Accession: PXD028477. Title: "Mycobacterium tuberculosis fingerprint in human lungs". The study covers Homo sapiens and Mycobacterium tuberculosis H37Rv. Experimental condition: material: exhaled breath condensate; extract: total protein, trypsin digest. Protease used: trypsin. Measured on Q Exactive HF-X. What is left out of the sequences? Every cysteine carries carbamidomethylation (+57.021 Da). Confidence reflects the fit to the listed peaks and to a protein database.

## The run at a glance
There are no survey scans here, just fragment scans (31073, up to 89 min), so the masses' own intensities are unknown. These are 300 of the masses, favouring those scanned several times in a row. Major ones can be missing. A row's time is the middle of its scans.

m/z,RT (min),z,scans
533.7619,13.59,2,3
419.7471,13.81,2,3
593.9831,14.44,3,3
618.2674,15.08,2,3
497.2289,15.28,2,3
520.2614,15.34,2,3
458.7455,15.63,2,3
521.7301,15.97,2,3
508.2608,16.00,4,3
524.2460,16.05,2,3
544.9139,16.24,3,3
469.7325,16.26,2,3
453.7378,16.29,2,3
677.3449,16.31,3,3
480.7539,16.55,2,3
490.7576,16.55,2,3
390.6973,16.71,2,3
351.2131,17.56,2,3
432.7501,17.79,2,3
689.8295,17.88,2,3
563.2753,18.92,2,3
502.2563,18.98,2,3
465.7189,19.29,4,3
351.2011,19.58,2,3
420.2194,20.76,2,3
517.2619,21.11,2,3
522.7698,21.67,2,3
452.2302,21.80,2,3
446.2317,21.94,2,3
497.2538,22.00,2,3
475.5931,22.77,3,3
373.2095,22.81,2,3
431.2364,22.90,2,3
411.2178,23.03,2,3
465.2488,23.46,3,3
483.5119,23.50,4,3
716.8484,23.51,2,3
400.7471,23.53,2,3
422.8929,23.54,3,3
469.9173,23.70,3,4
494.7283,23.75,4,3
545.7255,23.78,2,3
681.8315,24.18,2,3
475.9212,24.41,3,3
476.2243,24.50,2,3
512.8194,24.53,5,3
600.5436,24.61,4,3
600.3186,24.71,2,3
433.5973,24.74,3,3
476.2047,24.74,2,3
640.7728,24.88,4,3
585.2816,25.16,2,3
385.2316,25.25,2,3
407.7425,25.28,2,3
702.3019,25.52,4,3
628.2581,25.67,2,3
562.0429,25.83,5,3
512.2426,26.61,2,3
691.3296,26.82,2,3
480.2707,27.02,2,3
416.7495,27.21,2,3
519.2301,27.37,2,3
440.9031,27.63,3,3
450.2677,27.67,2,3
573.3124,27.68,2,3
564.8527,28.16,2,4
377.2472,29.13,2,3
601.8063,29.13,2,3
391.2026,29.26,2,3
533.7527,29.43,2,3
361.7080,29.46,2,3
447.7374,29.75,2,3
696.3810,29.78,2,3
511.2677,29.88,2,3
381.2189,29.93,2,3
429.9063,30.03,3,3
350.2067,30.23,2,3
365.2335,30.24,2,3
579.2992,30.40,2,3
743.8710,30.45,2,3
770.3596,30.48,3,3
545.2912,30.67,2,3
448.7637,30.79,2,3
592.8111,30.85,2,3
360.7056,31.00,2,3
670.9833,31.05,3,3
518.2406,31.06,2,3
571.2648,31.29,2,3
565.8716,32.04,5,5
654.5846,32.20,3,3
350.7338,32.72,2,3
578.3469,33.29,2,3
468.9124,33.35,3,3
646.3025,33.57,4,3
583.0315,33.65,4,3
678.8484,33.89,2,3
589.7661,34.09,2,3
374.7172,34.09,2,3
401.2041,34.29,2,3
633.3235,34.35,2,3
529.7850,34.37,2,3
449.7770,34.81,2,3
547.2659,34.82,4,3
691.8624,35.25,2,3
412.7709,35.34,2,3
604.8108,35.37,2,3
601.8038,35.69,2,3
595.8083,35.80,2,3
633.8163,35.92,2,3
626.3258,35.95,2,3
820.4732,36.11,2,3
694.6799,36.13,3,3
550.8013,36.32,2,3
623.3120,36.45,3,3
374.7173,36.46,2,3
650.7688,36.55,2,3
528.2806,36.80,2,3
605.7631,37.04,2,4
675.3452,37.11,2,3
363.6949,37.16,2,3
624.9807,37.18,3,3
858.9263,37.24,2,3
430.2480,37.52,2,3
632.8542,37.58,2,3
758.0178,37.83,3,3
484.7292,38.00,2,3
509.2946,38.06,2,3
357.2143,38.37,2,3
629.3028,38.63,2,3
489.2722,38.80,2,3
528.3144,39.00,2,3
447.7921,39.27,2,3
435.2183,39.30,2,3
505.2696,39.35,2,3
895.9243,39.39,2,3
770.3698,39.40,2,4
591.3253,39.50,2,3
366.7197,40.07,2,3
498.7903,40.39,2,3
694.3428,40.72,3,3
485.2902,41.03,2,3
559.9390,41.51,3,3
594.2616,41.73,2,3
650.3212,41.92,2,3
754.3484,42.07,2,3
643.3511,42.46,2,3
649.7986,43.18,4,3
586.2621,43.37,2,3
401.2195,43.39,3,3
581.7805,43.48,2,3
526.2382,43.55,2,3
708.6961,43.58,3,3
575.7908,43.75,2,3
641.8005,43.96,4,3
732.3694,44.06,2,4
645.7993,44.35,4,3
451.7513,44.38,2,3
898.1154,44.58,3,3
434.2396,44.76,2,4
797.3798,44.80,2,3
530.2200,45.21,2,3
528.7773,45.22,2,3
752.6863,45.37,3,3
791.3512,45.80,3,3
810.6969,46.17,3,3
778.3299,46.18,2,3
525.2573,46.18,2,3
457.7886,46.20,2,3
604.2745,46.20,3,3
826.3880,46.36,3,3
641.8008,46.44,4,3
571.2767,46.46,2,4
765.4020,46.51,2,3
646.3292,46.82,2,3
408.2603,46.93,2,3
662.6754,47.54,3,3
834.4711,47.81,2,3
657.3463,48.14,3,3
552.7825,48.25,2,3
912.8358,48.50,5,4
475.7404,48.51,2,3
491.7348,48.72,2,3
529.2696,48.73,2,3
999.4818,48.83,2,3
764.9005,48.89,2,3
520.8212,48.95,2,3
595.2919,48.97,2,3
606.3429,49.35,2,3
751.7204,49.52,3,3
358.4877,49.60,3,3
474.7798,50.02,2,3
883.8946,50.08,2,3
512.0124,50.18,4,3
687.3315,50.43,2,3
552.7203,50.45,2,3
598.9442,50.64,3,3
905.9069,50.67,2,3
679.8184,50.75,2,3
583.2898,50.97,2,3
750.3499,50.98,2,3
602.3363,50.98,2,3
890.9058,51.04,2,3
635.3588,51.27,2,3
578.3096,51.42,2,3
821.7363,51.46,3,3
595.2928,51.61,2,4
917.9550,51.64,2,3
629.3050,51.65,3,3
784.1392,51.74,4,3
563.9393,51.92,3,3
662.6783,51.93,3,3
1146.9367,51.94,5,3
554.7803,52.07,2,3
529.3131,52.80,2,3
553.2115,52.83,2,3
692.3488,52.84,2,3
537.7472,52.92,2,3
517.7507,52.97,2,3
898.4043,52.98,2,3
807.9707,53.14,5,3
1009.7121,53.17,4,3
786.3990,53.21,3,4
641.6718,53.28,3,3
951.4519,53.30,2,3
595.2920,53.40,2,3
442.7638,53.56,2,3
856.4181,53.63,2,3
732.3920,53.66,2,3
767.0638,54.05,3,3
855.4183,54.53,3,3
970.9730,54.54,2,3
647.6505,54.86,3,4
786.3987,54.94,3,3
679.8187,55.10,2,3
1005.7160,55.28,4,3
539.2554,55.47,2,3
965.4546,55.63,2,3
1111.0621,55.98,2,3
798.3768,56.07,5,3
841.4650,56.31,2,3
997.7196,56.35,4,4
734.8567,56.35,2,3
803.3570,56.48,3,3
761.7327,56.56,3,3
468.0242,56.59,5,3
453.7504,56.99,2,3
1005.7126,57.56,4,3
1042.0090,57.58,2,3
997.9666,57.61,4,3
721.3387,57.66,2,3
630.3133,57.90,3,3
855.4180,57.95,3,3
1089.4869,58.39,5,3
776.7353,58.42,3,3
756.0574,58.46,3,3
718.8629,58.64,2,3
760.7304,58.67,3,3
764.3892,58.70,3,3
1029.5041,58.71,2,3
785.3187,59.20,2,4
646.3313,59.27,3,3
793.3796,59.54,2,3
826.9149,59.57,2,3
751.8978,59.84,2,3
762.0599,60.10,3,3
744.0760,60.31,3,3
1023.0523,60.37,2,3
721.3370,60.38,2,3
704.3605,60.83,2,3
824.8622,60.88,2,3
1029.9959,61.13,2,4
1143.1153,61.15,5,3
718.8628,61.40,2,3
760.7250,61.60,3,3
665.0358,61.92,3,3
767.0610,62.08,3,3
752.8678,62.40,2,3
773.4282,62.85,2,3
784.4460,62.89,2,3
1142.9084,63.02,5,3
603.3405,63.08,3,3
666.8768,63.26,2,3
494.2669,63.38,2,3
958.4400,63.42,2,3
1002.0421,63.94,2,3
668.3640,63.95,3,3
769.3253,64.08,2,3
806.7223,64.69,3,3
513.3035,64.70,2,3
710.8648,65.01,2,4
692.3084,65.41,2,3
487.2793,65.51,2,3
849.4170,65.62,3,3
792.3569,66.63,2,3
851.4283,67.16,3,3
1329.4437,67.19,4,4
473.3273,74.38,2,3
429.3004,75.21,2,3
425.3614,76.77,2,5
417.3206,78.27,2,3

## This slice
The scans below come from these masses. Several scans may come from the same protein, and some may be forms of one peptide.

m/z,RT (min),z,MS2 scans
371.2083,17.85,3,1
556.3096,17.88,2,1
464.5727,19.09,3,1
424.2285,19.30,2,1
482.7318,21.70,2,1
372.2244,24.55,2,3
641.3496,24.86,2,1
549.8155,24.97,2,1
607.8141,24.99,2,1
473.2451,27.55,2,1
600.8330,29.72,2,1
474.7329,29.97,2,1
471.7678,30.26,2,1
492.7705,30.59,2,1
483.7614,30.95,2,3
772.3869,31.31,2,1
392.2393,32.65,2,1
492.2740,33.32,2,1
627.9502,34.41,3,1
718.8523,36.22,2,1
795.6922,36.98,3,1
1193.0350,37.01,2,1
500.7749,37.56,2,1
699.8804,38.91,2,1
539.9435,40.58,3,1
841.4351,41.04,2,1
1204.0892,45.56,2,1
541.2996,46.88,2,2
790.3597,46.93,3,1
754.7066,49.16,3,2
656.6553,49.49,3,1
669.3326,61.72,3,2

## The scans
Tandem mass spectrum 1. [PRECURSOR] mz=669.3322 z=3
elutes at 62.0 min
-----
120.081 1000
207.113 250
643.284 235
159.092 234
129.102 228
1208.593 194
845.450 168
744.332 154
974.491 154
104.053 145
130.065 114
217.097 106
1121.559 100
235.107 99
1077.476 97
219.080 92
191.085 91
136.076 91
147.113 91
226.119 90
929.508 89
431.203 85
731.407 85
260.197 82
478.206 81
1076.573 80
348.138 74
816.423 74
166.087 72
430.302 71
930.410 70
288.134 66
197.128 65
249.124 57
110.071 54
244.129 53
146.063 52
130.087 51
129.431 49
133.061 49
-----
Ion assignments: {"166.087": "y1", "431.203": "y4", "643.284": "y6", "744.332": "y7", "930.410": "y8", "1077.476": "y9", "235.107": "b2", "816.423": "b8", "929.508": "b9", "1076.573": "b10", "217.097": "b2-H2O", "288.134": "b3-H2O", "207.113": "a2", "197.128": "internal PV", "244.129": "internal DK", "478.206": "internal PDHGA", "110.071": "immonium H", "120.081": "immonium F", "159.092": "immonium W"}
Proposed peptides: {"FSAADKPVIFWTPDHGAF": 0.90}
From: Possible conserved transmembrane alanine and glycine rich protein (Rv2721c, I6XF52, Mycobacterium tuberculosis)

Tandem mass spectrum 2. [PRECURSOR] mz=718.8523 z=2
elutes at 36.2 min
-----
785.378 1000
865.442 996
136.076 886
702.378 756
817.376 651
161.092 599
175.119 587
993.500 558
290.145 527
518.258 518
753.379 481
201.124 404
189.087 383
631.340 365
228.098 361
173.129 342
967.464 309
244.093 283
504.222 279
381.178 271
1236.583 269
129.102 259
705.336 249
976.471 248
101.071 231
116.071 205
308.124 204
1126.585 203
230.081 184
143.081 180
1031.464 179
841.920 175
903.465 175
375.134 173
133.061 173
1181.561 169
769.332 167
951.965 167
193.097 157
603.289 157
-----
Ion assignments: {"175.119": "y1", "290.145": "y2", "518.258": "y4", "631.340": "y5", "702.378": "y6", "865.442": "y7", "993.500": "y8", "1236.583": "y10", "201.124": "b2", "976.471": "y8-NH3", "173.129": "a2", "244.093": "internal DQ", "101.071": "immonium Q", "136.076": "immonium Y"}
Proposed peptides: {"VTDQQYAILDDR": 0.99}
From: ABC transporter ATP-binding protein (yjjK, A0A066S7A6, Mycobacterium tuberculosis)

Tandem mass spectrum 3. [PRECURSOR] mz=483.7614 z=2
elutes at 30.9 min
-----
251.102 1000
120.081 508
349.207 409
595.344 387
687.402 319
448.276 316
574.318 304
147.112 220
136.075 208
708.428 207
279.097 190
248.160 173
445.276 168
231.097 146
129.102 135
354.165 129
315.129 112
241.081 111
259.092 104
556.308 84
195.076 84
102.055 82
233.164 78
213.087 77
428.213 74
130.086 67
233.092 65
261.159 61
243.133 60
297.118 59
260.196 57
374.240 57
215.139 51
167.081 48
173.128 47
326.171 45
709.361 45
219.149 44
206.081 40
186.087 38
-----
Ion assignments: {"147.112": "y1", "248.160": "y2", "349.207": "y3", "448.276": "y4", "595.344": "y5", "708.428": "y6", "259.092": "b2", "129.102": "y1-H2O", "130.086": "y1-NH3", "241.081": "b2-H2O", "354.165": "b3-H2O", "102.055": "a1", "231.097": "a2", "215.139": "internal EL-CO", "233.164": "internal LF-CO", "243.133": "internal EL", "261.159": "internal LF", "120.081": "immonium F"}
Proposed peptides: {"EELFVTTK": 0.99}
From: Aldo-keto reductase Rv2971 (Rv2971, P9WQA5, Mycobacterium tuberculosis)
Looks chimeric with: DYIEANLK, charge 2, m/z 483.25; its peaks: y2 260.196, b2 279.097, y3 374.240, y4 445.276, y5 574.318, y6 687.402

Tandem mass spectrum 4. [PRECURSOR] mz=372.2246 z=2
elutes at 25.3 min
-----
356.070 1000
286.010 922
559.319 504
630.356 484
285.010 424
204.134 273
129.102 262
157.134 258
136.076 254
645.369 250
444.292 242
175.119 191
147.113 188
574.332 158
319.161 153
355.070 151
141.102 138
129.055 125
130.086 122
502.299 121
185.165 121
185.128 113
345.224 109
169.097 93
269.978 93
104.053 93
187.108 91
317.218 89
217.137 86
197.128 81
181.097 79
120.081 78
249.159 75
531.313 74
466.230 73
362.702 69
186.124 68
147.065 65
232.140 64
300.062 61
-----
Ion assignments: {"175.119": "y1", "232.140": "y2", "345.224": "y3", "444.292": "y4", "559.319": "y5", "630.356": "y6", "185.128": "b2", "157.134": "a2"}
Proposed peptides: {"IADVLGR": 0.99}
From: ABC transporter ATP-binding protein (yjjK, A0A066S7A6, Mycobacterium tuberculosis)

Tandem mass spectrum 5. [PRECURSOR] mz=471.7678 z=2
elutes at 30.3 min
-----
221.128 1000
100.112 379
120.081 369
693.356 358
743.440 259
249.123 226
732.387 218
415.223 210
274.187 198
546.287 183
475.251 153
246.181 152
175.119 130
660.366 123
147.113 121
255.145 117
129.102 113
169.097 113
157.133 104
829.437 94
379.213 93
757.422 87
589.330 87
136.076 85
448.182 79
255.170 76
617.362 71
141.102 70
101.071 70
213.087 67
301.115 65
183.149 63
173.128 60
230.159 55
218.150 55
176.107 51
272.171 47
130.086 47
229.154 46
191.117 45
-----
Ion assignments: {"175.119": "y1", "617.362": "y5", "732.387": "y6", "829.437": "y7", "415.223": "y7²⁺", "183.149": "a2"}
Proposed peptides: {"LPDELVTR": 0.90}
From: Hydroxylase (Rv3094c, O05773, Mycobacterium tuberculosis)

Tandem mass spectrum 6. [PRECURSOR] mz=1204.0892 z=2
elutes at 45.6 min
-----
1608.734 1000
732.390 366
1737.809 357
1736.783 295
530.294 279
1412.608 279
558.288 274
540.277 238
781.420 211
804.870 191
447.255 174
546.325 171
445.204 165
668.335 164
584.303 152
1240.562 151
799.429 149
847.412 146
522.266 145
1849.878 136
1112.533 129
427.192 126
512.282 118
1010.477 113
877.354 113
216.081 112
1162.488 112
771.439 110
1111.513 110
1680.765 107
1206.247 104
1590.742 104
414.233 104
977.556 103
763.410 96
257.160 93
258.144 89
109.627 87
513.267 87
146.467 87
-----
Ion assignments: {"447.255": "y4", "546.325": "y5", "732.390": "y7", "847.412": "y8", "1010.477": "y9", "1111.513": "y10", "1240.562": "y11", "1412.608": "y13", "1608.734": "y15", "804.870": "y15²⁺", "1736.783": "y17", "1849.878": "y18", "258.144": "b3", "558.288": "b7", "799.429": "b10", "257.160": "y2-H2O", "540.277": "b7-H2O", "781.420": "b10-H2O", "530.294": "a7", "771.439": "a10"}
Proposed peptides: {"LGSSGGVLGAPVGDETYDGEVTAQK": 0.99}
From: Possible conserved transmembrane alanine and glycine rich protein (Rv2721c, I6XF52, Mycobacterium tuberculosis)

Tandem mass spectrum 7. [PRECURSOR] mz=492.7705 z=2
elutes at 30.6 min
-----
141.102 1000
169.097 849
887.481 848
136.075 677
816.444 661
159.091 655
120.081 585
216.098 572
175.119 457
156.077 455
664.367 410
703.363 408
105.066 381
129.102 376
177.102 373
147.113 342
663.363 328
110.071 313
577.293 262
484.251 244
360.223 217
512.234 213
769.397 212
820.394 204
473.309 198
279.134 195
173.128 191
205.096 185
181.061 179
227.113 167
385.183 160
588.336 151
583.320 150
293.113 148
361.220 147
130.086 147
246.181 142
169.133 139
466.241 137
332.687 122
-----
Ion assignments: {"147.113": "y1", "246.181": "y2", "360.223": "y3", "473.309": "y4", "588.336": "y5", "703.363": "y6", "816.444": "y7", "887.481": "y8", "169.097": "b2", "512.234": "b5", "129.102": "y1-H2O", "130.086": "y1-NH3", "141.102": "a2", "484.251": "precursor-NH3²⁺"}
Proposed peptides: {"PALDDINVK": 0.99}
From: Cell division ATP-binding protein FtsE (ftsE, O05779, Mycobacterium tuberculosis)

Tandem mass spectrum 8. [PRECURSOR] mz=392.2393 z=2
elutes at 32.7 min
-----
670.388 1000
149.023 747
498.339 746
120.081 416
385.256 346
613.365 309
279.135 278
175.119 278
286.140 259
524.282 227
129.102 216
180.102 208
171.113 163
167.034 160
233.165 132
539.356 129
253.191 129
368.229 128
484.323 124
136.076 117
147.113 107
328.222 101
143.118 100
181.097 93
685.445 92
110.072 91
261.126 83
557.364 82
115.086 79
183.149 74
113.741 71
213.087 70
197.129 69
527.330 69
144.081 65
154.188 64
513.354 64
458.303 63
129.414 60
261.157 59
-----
Ion assignments: {"175.119": "y1", "385.256": "y3", "498.339": "y4", "613.365": "y5", "670.388": "y6", "171.113": "b2", "286.140": "b3", "368.229": "y3-NH3", "143.118": "a2"}
Proposed peptides: {"IGDLPIR": 0.99}
From: Conserved protein (Rv2135c, O06240, Mycobacterium tuberculosis)

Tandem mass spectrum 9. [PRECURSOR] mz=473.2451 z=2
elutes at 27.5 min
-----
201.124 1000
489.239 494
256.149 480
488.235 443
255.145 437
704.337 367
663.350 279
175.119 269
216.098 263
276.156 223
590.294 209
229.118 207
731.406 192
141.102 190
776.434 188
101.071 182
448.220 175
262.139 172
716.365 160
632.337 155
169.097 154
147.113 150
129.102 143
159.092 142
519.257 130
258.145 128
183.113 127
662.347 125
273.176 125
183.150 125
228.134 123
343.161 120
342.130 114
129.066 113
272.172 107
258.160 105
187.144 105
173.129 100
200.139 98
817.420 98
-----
Ion assignments: {"147.113": "y1", "262.139": "y2", "448.220": "y3", "519.257": "y4", "590.294": "y5", "704.337": "y6", "817.420": "y7", "129.066": "b2", "129.102": "y1-H2O", "101.071": "a2", "159.092": "immonium W"}
Proposed peptides: {"GALNAAWDK": 0.99}
From: Possible conserved transmembrane alanine and glycine rich protein (Rv2721c, I6XF52, Mycobacterium tuberculosis)

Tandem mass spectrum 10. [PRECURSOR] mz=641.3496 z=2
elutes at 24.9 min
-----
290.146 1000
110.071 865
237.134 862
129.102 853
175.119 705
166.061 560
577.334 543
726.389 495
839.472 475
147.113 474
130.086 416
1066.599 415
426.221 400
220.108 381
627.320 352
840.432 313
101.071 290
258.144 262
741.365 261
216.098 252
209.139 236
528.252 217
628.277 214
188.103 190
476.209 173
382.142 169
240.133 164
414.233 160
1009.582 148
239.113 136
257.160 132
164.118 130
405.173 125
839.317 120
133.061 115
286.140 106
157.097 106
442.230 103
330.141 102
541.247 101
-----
Ion assignments: {"175.119": "y1", "290.146": "y2", "528.252": "y4", "627.320": "y5", "726.389": "y6", "839.472": "y7", "1009.582": "y9", "1066.599": "y10", "216.098": "b2", "330.141": "b4", "188.103": "a2", "110.071": "immonium H"}
Proposed peptides: {"NTGGLLVVTHDR": 0.99}
From: ABC transporter ATP-binding protein (yjjK, A0A066S7A6, Mycobacterium tuberculosis)

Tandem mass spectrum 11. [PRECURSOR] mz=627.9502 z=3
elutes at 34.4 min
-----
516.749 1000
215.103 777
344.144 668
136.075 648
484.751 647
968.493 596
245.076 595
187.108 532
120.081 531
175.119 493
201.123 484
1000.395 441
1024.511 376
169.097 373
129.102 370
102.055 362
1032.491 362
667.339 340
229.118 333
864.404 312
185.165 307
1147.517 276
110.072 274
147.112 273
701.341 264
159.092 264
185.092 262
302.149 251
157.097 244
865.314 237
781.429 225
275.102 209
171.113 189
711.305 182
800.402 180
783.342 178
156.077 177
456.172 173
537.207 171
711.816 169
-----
Ion assignments: {"175.119": "y1", "701.341": "y5", "864.404": "y6", "1032.491": "y8", "516.749": "y8²⁺", "1147.517": "y9", "215.103": "b2", "344.144": "b3", "800.402": "y6-CH4SO", "968.493": "y8-CH4SO", "484.751": "y8-CH4SO²⁺", "711.305": "y11-H2O²⁺", "187.108": "a2", "169.097": "internal PA", "201.123": "internal EV-CO", "229.118": "internal EV", "245.076": "internal DE", "102.055": "immonium E", "110.072": "immonium H", "136.075": "immonium Y"}
Proposed peptides: {"VDEVEYDPAYHELM[Oxidation]R": 0.99}
From: Probable acyl-CoA dehydrogenase FadE8 (fadE8, I6X9J0, Mycobacterium tuberculosis)

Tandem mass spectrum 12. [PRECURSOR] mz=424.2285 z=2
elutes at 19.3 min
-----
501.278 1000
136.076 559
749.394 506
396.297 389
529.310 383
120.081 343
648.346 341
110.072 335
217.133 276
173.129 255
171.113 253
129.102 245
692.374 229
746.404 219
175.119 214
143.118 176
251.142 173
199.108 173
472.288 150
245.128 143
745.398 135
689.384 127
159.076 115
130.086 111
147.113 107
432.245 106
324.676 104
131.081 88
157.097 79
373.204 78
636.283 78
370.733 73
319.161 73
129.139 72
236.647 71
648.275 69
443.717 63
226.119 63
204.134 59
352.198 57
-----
Ion assignments: {"147.113": "y1", "319.161": "y3", "432.245": "y4", "689.384": "y7", "746.404": "y8", "159.076": "b2", "129.102": "y1-H2O", "130.086": "y1-NH3", "131.081": "a2"}
Proposed peptides: {"TGGSILGDK": 0.90}
From: Probable GTPase Rv1496 (Rv1496, P9WPZ1, Mycobacterium tuberculosis)

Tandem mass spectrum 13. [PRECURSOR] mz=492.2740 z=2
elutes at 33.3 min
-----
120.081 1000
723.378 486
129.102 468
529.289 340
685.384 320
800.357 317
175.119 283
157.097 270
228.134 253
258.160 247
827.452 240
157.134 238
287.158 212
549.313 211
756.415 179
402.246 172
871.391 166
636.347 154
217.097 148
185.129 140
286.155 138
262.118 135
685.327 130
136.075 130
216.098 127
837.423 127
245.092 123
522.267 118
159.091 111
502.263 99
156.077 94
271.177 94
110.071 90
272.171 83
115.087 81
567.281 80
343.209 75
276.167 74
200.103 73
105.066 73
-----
Ion assignments: {"175.119": "y1", "272.171": "y2", "343.209": "y3", "529.289": "y4", "685.384": "y6", "756.415": "y7", "827.452": "y8", "157.097": "b2", "228.134": "b3", "129.102": "a2", "200.103": "internal AAG", "159.091": "immonium W"}
Proposed peptides: {"GVAAGVWAPR": 0.99}
From: Hydroxylase (Rv3094c, O05773, Mycobacterium tuberculosis)

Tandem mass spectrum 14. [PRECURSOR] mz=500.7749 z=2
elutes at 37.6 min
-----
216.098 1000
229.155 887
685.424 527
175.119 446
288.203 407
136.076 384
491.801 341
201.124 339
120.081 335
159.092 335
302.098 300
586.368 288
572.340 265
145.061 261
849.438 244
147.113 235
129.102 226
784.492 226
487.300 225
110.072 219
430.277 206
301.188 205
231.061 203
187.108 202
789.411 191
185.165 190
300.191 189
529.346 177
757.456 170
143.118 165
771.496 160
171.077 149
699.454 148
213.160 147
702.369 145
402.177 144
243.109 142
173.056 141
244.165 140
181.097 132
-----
Ion assignments: {"175.119": "y1", "288.203": "y2", "487.300": "y4", "586.368": "y5", "699.454": "y6", "231.061": "b2", "302.098": "b3"}
Proposed peptides: {"DDALVAQLR": 0.99}
From: RecBCD enzyme subunit RecD (recD, P9WHJ1, Mycobacterium tuberculosis)

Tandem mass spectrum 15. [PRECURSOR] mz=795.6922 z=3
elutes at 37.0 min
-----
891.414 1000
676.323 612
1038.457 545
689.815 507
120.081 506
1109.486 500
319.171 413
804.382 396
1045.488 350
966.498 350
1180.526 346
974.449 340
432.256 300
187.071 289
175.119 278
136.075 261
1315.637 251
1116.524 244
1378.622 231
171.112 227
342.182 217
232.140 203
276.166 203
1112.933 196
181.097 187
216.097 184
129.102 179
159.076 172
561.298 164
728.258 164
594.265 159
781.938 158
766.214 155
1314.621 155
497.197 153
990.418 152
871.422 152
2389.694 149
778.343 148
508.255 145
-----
Ion assignments: {"175.119": "y1", "232.140": "y2", "319.171": "y3", "432.256": "y4", "561.298": "y5", "676.323": "y6", "804.382": "y7", "891.414": "y8", "1038.457": "y9", "1109.486": "y10", "1180.526": "y11", "1378.622": "y13", "689.815": "y13²⁺", "187.071": "b2", "974.449": "y9-CH4SO", "1045.488": "y10-CH4SO", "1116.524": "y11-CH4SO", "1314.621": "y13-CH4SO", "990.418": "b10-NH3", "159.076": "a2", "216.097": "a3", "120.081": "immonium F"}
Proposed peptides: {"ADGTSTFVNNPTAAM[Oxidation]SQDELSGR": 0.99}
From: Soluble secreted antigen MPT53 (mpt53, P9WG65, Mycobacterium tuberculosis)

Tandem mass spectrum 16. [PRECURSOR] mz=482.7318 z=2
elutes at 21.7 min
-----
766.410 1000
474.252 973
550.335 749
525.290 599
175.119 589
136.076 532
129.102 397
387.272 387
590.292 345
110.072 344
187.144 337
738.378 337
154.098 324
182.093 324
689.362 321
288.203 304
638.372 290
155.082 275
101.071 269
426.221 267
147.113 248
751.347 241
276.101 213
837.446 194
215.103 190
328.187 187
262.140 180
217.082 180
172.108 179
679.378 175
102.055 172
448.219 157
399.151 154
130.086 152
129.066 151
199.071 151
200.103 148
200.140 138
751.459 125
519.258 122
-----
Ion assignments: {"147.113": "y1", "262.140": "y2", "448.219": "y3", "519.258": "y4", "590.292": "y5", "689.362": "y6", "129.066": "b2", "276.101": "b3", "129.102": "y1-H2O", "130.086": "y1-NH3", "101.071": "a2"}
Proposed peptides: {"GAM[Oxidation]VAAWDK": 0.99}
From: Possible conserved transmembrane alanine and glycine rich protein (Rv2721c, I6XF52, Mycobacterium tuberculosis)
Looks chimeric with: QASEYVIR, charge 2, m/z 483.26; its peaks: y1 175.119, b2 200.103, y2 288.203, y3 387.272, y4 550.335, y5 679.378, y6 766.410, y7 837.446

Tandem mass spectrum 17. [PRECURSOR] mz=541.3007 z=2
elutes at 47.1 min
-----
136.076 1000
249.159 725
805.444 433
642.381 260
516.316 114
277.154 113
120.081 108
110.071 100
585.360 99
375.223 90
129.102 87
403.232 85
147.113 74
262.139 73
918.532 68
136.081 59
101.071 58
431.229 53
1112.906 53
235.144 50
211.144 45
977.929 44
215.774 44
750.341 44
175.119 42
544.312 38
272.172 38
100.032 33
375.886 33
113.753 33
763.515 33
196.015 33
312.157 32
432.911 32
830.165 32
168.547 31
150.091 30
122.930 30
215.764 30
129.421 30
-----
Ion assignments: {"147.113": "y1", "262.139": "y2", "375.223": "y3", "585.360": "y5", "642.381": "y6", "805.444": "y7", "918.532": "y8", "277.154": "b2", "129.102": "y1-H2O", "249.159": "a2", "211.144": "internal PL", "431.229": "internal LYGP", "136.076": "immonium Y"}
Proposed peptides: {"YLYGPLLDK": 0.99}
From: Possible conserved transmembrane alanine and glycine rich protein (Rv2721c, I6XF52, Mycobacterium tuberculosis)

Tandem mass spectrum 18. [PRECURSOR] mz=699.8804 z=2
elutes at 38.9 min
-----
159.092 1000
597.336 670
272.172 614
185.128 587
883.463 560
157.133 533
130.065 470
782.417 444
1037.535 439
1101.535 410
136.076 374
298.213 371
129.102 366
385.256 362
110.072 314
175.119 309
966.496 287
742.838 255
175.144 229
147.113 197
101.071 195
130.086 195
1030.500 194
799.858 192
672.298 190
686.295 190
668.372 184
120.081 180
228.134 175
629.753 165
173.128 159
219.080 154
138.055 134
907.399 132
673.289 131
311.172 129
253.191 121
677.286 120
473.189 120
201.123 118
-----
Ion assignments: {"175.119": "y1", "272.172": "y2", "385.256": "y3", "597.336": "y5", "668.372": "y6", "782.417": "y7", "883.463": "y8", "1030.500": "y9", "1101.535": "y10", "185.128": "b2", "298.213": "b3", "966.496": "y9-CH4SO", "1037.535": "y10-CH4SO", "157.133": "a2", "219.080": "internal AM[Oxidation]"}
Proposed peptides: {"ALIAM[Oxidation]TNAPDIPR": 0.90}
From: Malate dehydrogenase (mdh, P9WK13, Mycobacterium tuberculosis)

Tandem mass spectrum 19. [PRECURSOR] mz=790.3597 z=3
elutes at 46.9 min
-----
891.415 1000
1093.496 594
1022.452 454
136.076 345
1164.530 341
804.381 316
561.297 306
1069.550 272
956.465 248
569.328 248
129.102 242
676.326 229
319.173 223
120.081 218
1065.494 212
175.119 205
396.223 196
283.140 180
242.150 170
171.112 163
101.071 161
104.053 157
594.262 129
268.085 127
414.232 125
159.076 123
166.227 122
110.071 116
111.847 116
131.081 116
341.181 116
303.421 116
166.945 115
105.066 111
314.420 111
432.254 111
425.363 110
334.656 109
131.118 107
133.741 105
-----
Relative to scan 15, this peptide measures about 16.00 Da lighter. Recurring here: scan 15's y1, y3, y4, y5, y6, y7 and y8. Shifted by that mass: scan 15's y9 to 1022.452, y10 to 1093.496, y11 to 1164.530.
Ion assignments: {"175.119": "y1", "319.173": "y3", "432.254": "y4", "561.297": "y5", "676.326": "y6", "804.381": "y7", "891.415": "y8", "1022.452": "y9", "1093.496": "y10", "1164.530": "y11", "159.076": "a2", "341.181": "internal PTAA", "101.071": "immonium Q", "104.053": "immonium M", "120.081": "immonium F"}
Proposed peptides: {"ADGTSTFVNNPTAAMSQDELSGR": 0.90}
From: Soluble secreted antigen MPT53 (mpt53, P9WG65, Mycobacterium tuberculosis)

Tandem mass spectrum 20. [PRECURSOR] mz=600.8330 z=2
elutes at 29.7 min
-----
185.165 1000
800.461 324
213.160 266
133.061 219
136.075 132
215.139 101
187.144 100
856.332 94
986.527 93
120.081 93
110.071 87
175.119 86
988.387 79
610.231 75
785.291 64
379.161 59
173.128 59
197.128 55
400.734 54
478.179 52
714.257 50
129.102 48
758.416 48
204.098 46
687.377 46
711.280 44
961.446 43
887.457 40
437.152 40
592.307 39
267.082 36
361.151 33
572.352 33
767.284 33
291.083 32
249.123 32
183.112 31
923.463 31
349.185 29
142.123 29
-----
Ion assignments: {"175.119": "y1", "800.461": "y8", "400.734": "y8²⁺", "986.527": "y10", "215.139": "b2", "197.128": "b2-H2O", "187.144": "a2"}
Proposed peptides: {"ITADPGSVSVVR": 0.90}
From: Conserved protein (Rv2135c, O06240, Mycobacterium tuberculosis)

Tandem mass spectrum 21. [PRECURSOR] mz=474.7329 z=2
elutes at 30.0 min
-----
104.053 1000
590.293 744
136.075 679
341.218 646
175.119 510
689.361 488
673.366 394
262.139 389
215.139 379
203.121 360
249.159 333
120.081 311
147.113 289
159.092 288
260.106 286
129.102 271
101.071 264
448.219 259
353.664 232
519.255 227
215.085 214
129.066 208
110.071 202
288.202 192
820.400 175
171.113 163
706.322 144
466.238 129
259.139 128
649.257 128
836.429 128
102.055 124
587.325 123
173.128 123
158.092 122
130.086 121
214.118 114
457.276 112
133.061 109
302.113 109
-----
Relative to scan 16, the neutral mass is about 16.00 Da lighter. Recurring here: scan 16's b2, y1, y2, y3, y4, y5 and y6. Shifted by that mass: that scan's b3 to 260.106.
Ion assignments: {"147.113": "y1", "262.139": "y2", "448.219": "y3", "519.255": "y4", "590.293": "y5", "689.361": "y6", "820.400": "y7", "129.066": "b2", "260.106": "b3", "129.102": "y1-H2O", "130.086": "y1-NH3", "101.071": "a2", "171.113": "internal VA", "302.113": "internal WD", "104.053": "immonium M", "159.092": "immonium W"}
Proposed peptides: {"GAMVAAWDK": 0.99}
From: Possible conserved transmembrane alanine and glycine rich protein (Rv2721c, I6XF52, Mycobacterium tuberculosis)

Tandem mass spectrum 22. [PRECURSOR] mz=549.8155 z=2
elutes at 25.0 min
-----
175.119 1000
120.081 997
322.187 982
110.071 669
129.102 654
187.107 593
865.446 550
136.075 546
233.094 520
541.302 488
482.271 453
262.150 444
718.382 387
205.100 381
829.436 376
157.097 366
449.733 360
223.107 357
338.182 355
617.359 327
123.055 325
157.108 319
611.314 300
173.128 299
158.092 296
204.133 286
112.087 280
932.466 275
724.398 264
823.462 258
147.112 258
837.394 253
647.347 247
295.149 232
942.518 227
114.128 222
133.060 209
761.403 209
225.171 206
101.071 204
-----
Relative to scan 5, the neutral mass is about 156.10 Da heavier. The peaks in common include scan 5's y1, y5 and y7.
Ion assignments: {"175.119": "y1", "617.359": "y5", "829.436": "y7", "942.518": "y8", "482.271": "b4", "611.314": "b5", "724.398": "b6", "823.462": "b7", "157.108": "y1-H2O", "158.092": "y1-NH3", "541.302": "precursor-NH3²⁺", "112.087": "immonium R-NH3"}
Proposed peptides: {"RLPDELVTR": 0.99}
From: Hydroxylase (Rv3094c, O05773, Mycobacterium tuberculosis)

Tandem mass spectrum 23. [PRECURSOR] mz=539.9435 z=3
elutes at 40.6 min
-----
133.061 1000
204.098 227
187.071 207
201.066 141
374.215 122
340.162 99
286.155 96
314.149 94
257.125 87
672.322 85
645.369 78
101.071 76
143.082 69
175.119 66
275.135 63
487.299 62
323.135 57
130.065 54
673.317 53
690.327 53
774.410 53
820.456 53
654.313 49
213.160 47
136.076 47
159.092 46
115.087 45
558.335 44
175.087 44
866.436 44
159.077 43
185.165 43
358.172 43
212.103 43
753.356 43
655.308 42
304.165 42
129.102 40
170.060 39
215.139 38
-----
Ion assignments: {"175.119": "y1", "374.215": "y4", "487.299": "y5", "558.335": "y6", "645.369": "y7", "774.410": "y8", "159.077": "b2", "655.308": "b8-NH3", "101.071": "immonium Q"}
Proposed peptides: {"SATQAAAATAESALGAAR": 0.90}
From: Hydroxylase (Rv3094c, O05773, Mycobacterium tuberculosis)

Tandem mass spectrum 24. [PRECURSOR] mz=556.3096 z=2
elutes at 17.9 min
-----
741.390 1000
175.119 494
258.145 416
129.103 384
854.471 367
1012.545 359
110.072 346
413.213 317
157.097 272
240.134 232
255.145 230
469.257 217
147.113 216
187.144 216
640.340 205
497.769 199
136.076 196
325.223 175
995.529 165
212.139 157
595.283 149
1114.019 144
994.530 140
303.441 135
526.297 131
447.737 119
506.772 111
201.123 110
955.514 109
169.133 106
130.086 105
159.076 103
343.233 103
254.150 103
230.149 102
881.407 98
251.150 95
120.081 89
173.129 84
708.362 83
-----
Ion assignments: {"147.113": "y1", "413.213": "y3", "526.297": "y4", "640.340": "y5", "741.390": "y6", "854.471": "y7", "955.514": "y8", "1012.545": "y9", "506.772": "y9²⁺", "157.097": "b2", "258.145": "b3", "130.086": "y1-NH3", "469.257": "y8-H2O²⁺", "994.530": "y9-H2O", "995.529": "y9-NH3", "497.769": "y9-H2O²⁺", "240.134": "b3-H2O", "129.103": "a2", "230.149": "a3", "159.076": "internal GT", "251.150": "internal LH", "110.072": "immonium H"}
Proposed peptides: {"VGTLTNLHEK": 0.99}
From: Conserved protein (Rv1978, O53979, Mycobacterium tuberculosis)

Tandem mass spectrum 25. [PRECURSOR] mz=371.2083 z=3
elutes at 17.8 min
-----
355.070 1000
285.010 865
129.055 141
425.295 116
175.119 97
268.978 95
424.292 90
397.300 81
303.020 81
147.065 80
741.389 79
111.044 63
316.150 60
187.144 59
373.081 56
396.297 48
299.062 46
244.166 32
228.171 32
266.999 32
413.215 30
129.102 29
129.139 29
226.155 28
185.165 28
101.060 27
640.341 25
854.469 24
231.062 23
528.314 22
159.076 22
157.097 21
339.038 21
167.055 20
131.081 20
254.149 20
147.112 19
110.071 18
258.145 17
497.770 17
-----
The same neutral mass as scan 24, at another charge and at about the same time. Shared peaks include scan 24's b2, b3, y1, y3, y5, y6 and y7.
Ion assignments: {"147.112": "y1", "413.215": "y3", "640.341": "y5", "741.389": "y6", "854.469": "y7", "157.097": "b2", "258.145": "b3", "497.770": "y9-H2O²⁺", "129.102": "a2", "110.071": "immonium H"}
Proposed peptides: {"VGTLTNLHEK": 0.90}
From: Conserved protein (Rv1978, O53979, Mycobacterium tuberculosis)

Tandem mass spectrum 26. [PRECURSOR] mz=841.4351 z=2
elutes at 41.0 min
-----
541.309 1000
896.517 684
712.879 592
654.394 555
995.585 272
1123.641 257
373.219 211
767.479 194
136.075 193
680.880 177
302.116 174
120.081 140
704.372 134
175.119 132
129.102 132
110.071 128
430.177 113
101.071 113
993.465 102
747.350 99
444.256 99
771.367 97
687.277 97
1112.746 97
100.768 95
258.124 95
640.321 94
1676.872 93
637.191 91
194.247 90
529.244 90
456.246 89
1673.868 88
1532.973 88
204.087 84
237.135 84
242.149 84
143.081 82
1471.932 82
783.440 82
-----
Ion assignments: {"175.119": "y1", "373.219": "y3", "444.256": "y4", "541.309": "y5", "654.394": "y6", "767.479": "y7", "896.517": "y8", "995.585": "y9", "1123.641": "y10", "712.879": "y13²⁺", "143.081": "b2", "687.277": "b7", "680.880": "y13-CH4SO²⁺", "704.372": "y13-NH3²⁺", "302.116": "internal PGM[Oxidation]", "430.177": "internal PGM[Oxidation]Q", "529.244": "internal PGM[Oxidation]QV", "101.071": "immonium Q"}
Proposed peptides: {"AADPGM[Oxidation]QVEILPAPTR": 0.99}
From: Conserved protein (Rv1978, O53979, Mycobacterium tuberculosis)

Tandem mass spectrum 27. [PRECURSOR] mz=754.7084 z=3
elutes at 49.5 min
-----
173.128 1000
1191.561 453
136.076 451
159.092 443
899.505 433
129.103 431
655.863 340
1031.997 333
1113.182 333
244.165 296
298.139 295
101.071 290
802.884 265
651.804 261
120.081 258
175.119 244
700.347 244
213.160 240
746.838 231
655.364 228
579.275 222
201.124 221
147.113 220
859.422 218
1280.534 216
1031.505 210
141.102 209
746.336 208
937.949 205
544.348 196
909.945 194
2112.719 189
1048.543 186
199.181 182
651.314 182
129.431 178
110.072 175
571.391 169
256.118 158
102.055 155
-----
Ion assignments: {"175.119": "y1", "700.347": "y6", "1191.561": "y10", "746.336": "y13²⁺", "802.884": "y14²⁺", "859.422": "y15²⁺", "909.945": "y16²⁺", "1031.505": "y18²⁺", "201.124": "b2", "651.314": "y11-H2O²⁺", "651.804": "y11-NH3²⁺", "173.128": "a2", "101.071": "immonium Q", "102.055": "immonium E", "110.072": "immonium H", "159.092": "immonium W", "746.838": "y13²⁺ iso1"}
Proposed peptides: {"TVGWTLIGDQPEHQWAGNPR": 0.90}
From: ABC transporter ATP-binding protein (yjjK, A0A066S7A6, Mycobacterium tuberculosis)

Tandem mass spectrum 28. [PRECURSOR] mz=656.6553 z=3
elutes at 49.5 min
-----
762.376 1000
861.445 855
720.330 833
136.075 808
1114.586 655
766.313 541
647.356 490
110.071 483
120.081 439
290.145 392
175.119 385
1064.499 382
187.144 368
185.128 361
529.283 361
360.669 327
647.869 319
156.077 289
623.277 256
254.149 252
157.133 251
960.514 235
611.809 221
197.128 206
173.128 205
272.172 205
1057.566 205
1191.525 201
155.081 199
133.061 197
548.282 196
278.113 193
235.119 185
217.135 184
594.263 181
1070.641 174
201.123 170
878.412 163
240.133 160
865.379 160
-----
Ion assignments: {"175.119": "y1", "290.145": "y2", "623.277": "y5", "720.330": "y6", "360.669": "y6²⁺", "1191.525": "y11", "185.128": "b2", "1064.499": "b10", "157.133": "a2", "110.071": "immonium H", "120.081": "immonium F"}
Proposed peptides: {"LAVLDQHGDDLAPFADDR": 0.90}
From: ABC transporter ATP-binding protein (yjjK, A0A066S7A6, Mycobacterium tuberculosis)

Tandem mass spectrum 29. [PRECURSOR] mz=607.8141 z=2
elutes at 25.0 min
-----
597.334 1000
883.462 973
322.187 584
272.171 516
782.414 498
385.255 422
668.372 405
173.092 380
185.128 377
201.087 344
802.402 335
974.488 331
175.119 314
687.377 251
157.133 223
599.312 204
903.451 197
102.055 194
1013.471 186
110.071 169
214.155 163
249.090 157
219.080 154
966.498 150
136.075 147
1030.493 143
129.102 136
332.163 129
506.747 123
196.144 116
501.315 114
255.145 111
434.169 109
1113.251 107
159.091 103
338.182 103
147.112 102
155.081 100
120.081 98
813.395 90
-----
Relative to scan 18, the neutral mass is about 184.13 Da lighter. Shared peaks include scan 18's y1, y2, y3, y5, y6, y7, y8 and y9.
Ion assignments: {"175.119": "y1", "272.171": "y2", "385.255": "y3", "597.334": "y5", "668.372": "y6", "782.414": "y7", "883.462": "y8", "1030.493": "y9", "185.128": "b2", "332.163": "b3", "255.145": "y2-NH3", "966.498": "y9-CH4SO", "1013.471": "y9-NH3", "506.747": "y9-H2O²⁺", "157.133": "a2", "219.080": "internal AM[Oxidation]", "249.090": "internal M[Oxidation]T", "434.169": "internal AM[Oxidation]TN"}
Proposed peptides: {"IAM[Oxidation]TNAPDIPR": 0.99}
From: Malate dehydrogenase (mdh, P9WK13, Mycobacterium tuberculosis)

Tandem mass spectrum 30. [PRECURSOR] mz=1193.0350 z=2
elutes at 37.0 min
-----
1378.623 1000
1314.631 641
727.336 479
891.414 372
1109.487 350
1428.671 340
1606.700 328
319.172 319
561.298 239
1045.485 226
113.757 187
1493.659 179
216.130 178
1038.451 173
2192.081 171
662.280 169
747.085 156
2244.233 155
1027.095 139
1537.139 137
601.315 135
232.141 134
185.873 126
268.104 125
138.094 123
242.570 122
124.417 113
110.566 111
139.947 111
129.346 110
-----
Same neutral mass as scan 15, in a different charge state and at about the same time. Shared peaks include scan 15's y2, y3, y5, y8, y9, y10 and y13.
Ion assignments: {"232.141": "y2", "319.172": "y3", "561.298": "y5", "891.414": "y8", "1038.451": "y9", "1109.487": "y10", "1378.623": "y13", "1606.700": "y15", "1045.485": "y10-CH4SO", "1314.631": "y13-CH4SO", "1428.671": "y14-CH4SO", "662.280": "b7-H2O"}
Proposed peptides: {"ADGTSTFVNNPTAAM[Oxidation]SQDELSGR": 0.90}
From: Soluble secreted antigen MPT53 (mpt53, P9WG65, Mycobacterium tuberculosis)

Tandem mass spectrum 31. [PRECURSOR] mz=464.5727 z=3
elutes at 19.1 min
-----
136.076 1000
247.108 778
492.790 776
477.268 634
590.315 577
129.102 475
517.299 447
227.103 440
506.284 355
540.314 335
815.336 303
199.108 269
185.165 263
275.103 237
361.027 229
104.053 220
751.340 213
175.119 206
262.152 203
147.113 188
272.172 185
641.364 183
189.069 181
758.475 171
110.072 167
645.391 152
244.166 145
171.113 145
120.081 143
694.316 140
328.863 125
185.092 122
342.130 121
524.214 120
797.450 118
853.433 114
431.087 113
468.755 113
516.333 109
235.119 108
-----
Ion assignments: {"147.113": "y1", "517.299": "y5", "645.391": "y6", "758.475": "y7", "492.790": "y9²⁺", "328.863": "y9³⁺", "129.102": "y1-H2O", "275.103": "b2-H2O", "342.130": "internal DPE", "136.076": "immonium Y"}
Proposed peptides: {"EYDPELKPATTK": 0.90}
From: Probable acyl-CoA dehydrogenase FadE8 (fadE8, I6X9J0, Mycobacterium tuberculosis)

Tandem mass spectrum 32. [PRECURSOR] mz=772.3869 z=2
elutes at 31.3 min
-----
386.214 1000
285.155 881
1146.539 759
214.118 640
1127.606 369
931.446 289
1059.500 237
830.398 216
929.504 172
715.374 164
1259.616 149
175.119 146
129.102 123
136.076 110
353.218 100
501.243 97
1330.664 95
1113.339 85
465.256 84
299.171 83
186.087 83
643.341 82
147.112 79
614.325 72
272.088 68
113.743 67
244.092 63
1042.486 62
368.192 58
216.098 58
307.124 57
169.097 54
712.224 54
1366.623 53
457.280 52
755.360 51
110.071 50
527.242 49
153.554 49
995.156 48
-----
Ion assignments: {"175.119": "y1", "386.214": "y3", "501.243": "y4", "614.325": "y5", "715.374": "y6", "830.398": "y7", "931.446": "y8", "1059.500": "y9", "1146.539": "y10", "1259.616": "y11", "1330.664": "y12", "214.118": "b2", "285.155": "b3", "1042.486": "y9-NH3", "186.087": "internal NA", "216.098": "internal SQ", "299.171": "internal NAL"}
Proposed peptides: {"VNALSQTDTLDPNR": 0.99}
From: ABC transporter ATP-binding protein (yjjK, A0A066S7A6, Mycobacterium tuberculosis)

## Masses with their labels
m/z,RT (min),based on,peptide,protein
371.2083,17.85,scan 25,VGTLTNLHEK,Conserved protein (O53979)
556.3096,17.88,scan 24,VGTLTNLHEK,Conserved protein (O53979)
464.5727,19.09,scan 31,EYDPELKPATTK,fadE8
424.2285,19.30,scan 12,TGGSILGDK,Rv1496
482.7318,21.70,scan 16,GAM[Oxidation]VAAWDK,Possible conserved transmembrane alanine and glycine rich protein (I6XF52)
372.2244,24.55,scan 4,IADVLGR,yjjK
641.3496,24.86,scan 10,NTGGLLVVTHDR,yjjK
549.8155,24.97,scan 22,RLPDELVTR,Hydroxylase (O05773)
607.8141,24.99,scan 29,IAM[Oxidation]TNAPDIPR,mdh
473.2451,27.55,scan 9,GALNAAWDK,Possible conserved transmembrane alanine and glycine rich protein (I6XF52)
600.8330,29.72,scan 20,ITADPGSVSVVR,Conserved protein (O06240)
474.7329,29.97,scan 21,GAMVAAWDK,Possible conserved transmembrane alanine and glycine rich protein (I6XF52)
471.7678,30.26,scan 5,LPDELVTR,Hydroxylase (O05773)
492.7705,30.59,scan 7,PALDDINVK,ftsE
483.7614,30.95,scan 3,EELFVTTK,Rv2971
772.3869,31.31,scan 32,VNALSQTDTLDPNR,yjjK
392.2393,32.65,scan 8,IGDLPIR,Conserved protein (O06240)
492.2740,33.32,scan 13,GVAAGVWAPR,Hydroxylase (O05773)
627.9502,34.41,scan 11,VDEVEYDPAYHELM[Oxidation]R,fadE8
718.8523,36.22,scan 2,VTDQQYAILDDR,yjjK
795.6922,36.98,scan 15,ADGTSTFVNNPTAAM[Oxidation]SQDELSGR,mpt53
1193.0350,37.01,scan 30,ADGTSTFVNNPTAAM[Oxidation]SQDELSGR,mpt53
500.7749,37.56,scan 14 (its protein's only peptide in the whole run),DDALVAQLR,recD (rests on one peptide)
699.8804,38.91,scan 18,ALIAM[Oxidation]TNAPDIPR,mdh
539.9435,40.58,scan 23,SATQAAAATAESALGAAR,Hydroxylase (O05773)
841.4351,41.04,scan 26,AADPGM[Oxidation]QVEILPAPTR,Conserved protein (O53979)
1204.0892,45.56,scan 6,LGSSGGVLGAPVGDETYDGEVTAQK,Possible conserved transmembrane alanine and glycine rich protein (I6XF52)
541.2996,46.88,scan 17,YLYGPLLDK,Possible conserved transmembrane alanine and glycine rich protein (I6XF52)
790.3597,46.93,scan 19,ADGTSTFVNNPTAAMSQDELSGR,mpt53
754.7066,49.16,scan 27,TVGWTLIGDQPEHQWAGNPR,yjjK
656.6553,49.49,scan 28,LAVLDQHGDDLAPFADDR,yjjK
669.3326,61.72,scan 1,FSAADKPVIFWTPDHGAF,Possible conserved transmembrane alanine and glycine rich protein (I6XF52)

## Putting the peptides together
- Scans 1, 6, 9, 16, 17 and 21: 5 peptides of Possible conserved transmembrane alanine and glycine rich protein (Rv2721c, I6XF52, Mycobacterium tuberculosis). These scans cover residues 92-100, 154-187, 315-332 and 336-344 of its 699 residues.
- Scans 2, 4, 10, 27, 28 and 32: 6 peptides of ABC transporter ATP-binding protein (yjjK, A0A066S7A6, Mycobacterium tuberculosis). These scans cover residues 69-102, 172-183, 354-378 and 475-486 of its 591 residues.
- Scans 5, 13, 22 and 23: 4 peptides of Hydroxylase (Rv3094c, O05773, Mycobacterium tuberculosis). These scans cover residues 31-39, 109-118 and 260-277 of its 376 residues.
- Scans 8 and 20: 2 peptides of Conserved protein (Rv2135c, O06240, Mycobacterium tuberculosis). These scans cover residues 42-48 and 174-185 of its 236 residues.
- Scans 11 and 31: 2 peptides of Probable acyl-CoA dehydrogenase FadE8 (fadE8, I6X9J0, Mycobacterium tuberculosis). These scans cover residues 77-91 and 159-170 of its 542 residues.
- Scans 18 and 29: 2 peptides of Malate dehydrogenase (mdh, P9WK13, Mycobacterium tuberculosis). These scans cover residues 138-150 of its 329 residues.
- Scans 24, 25 and 26: 2 peptides of Conserved protein (Rv1978, O53979, Mycobacterium tuberculosis). These scans cover residues 56-65 and 236-251 of its 282 residues.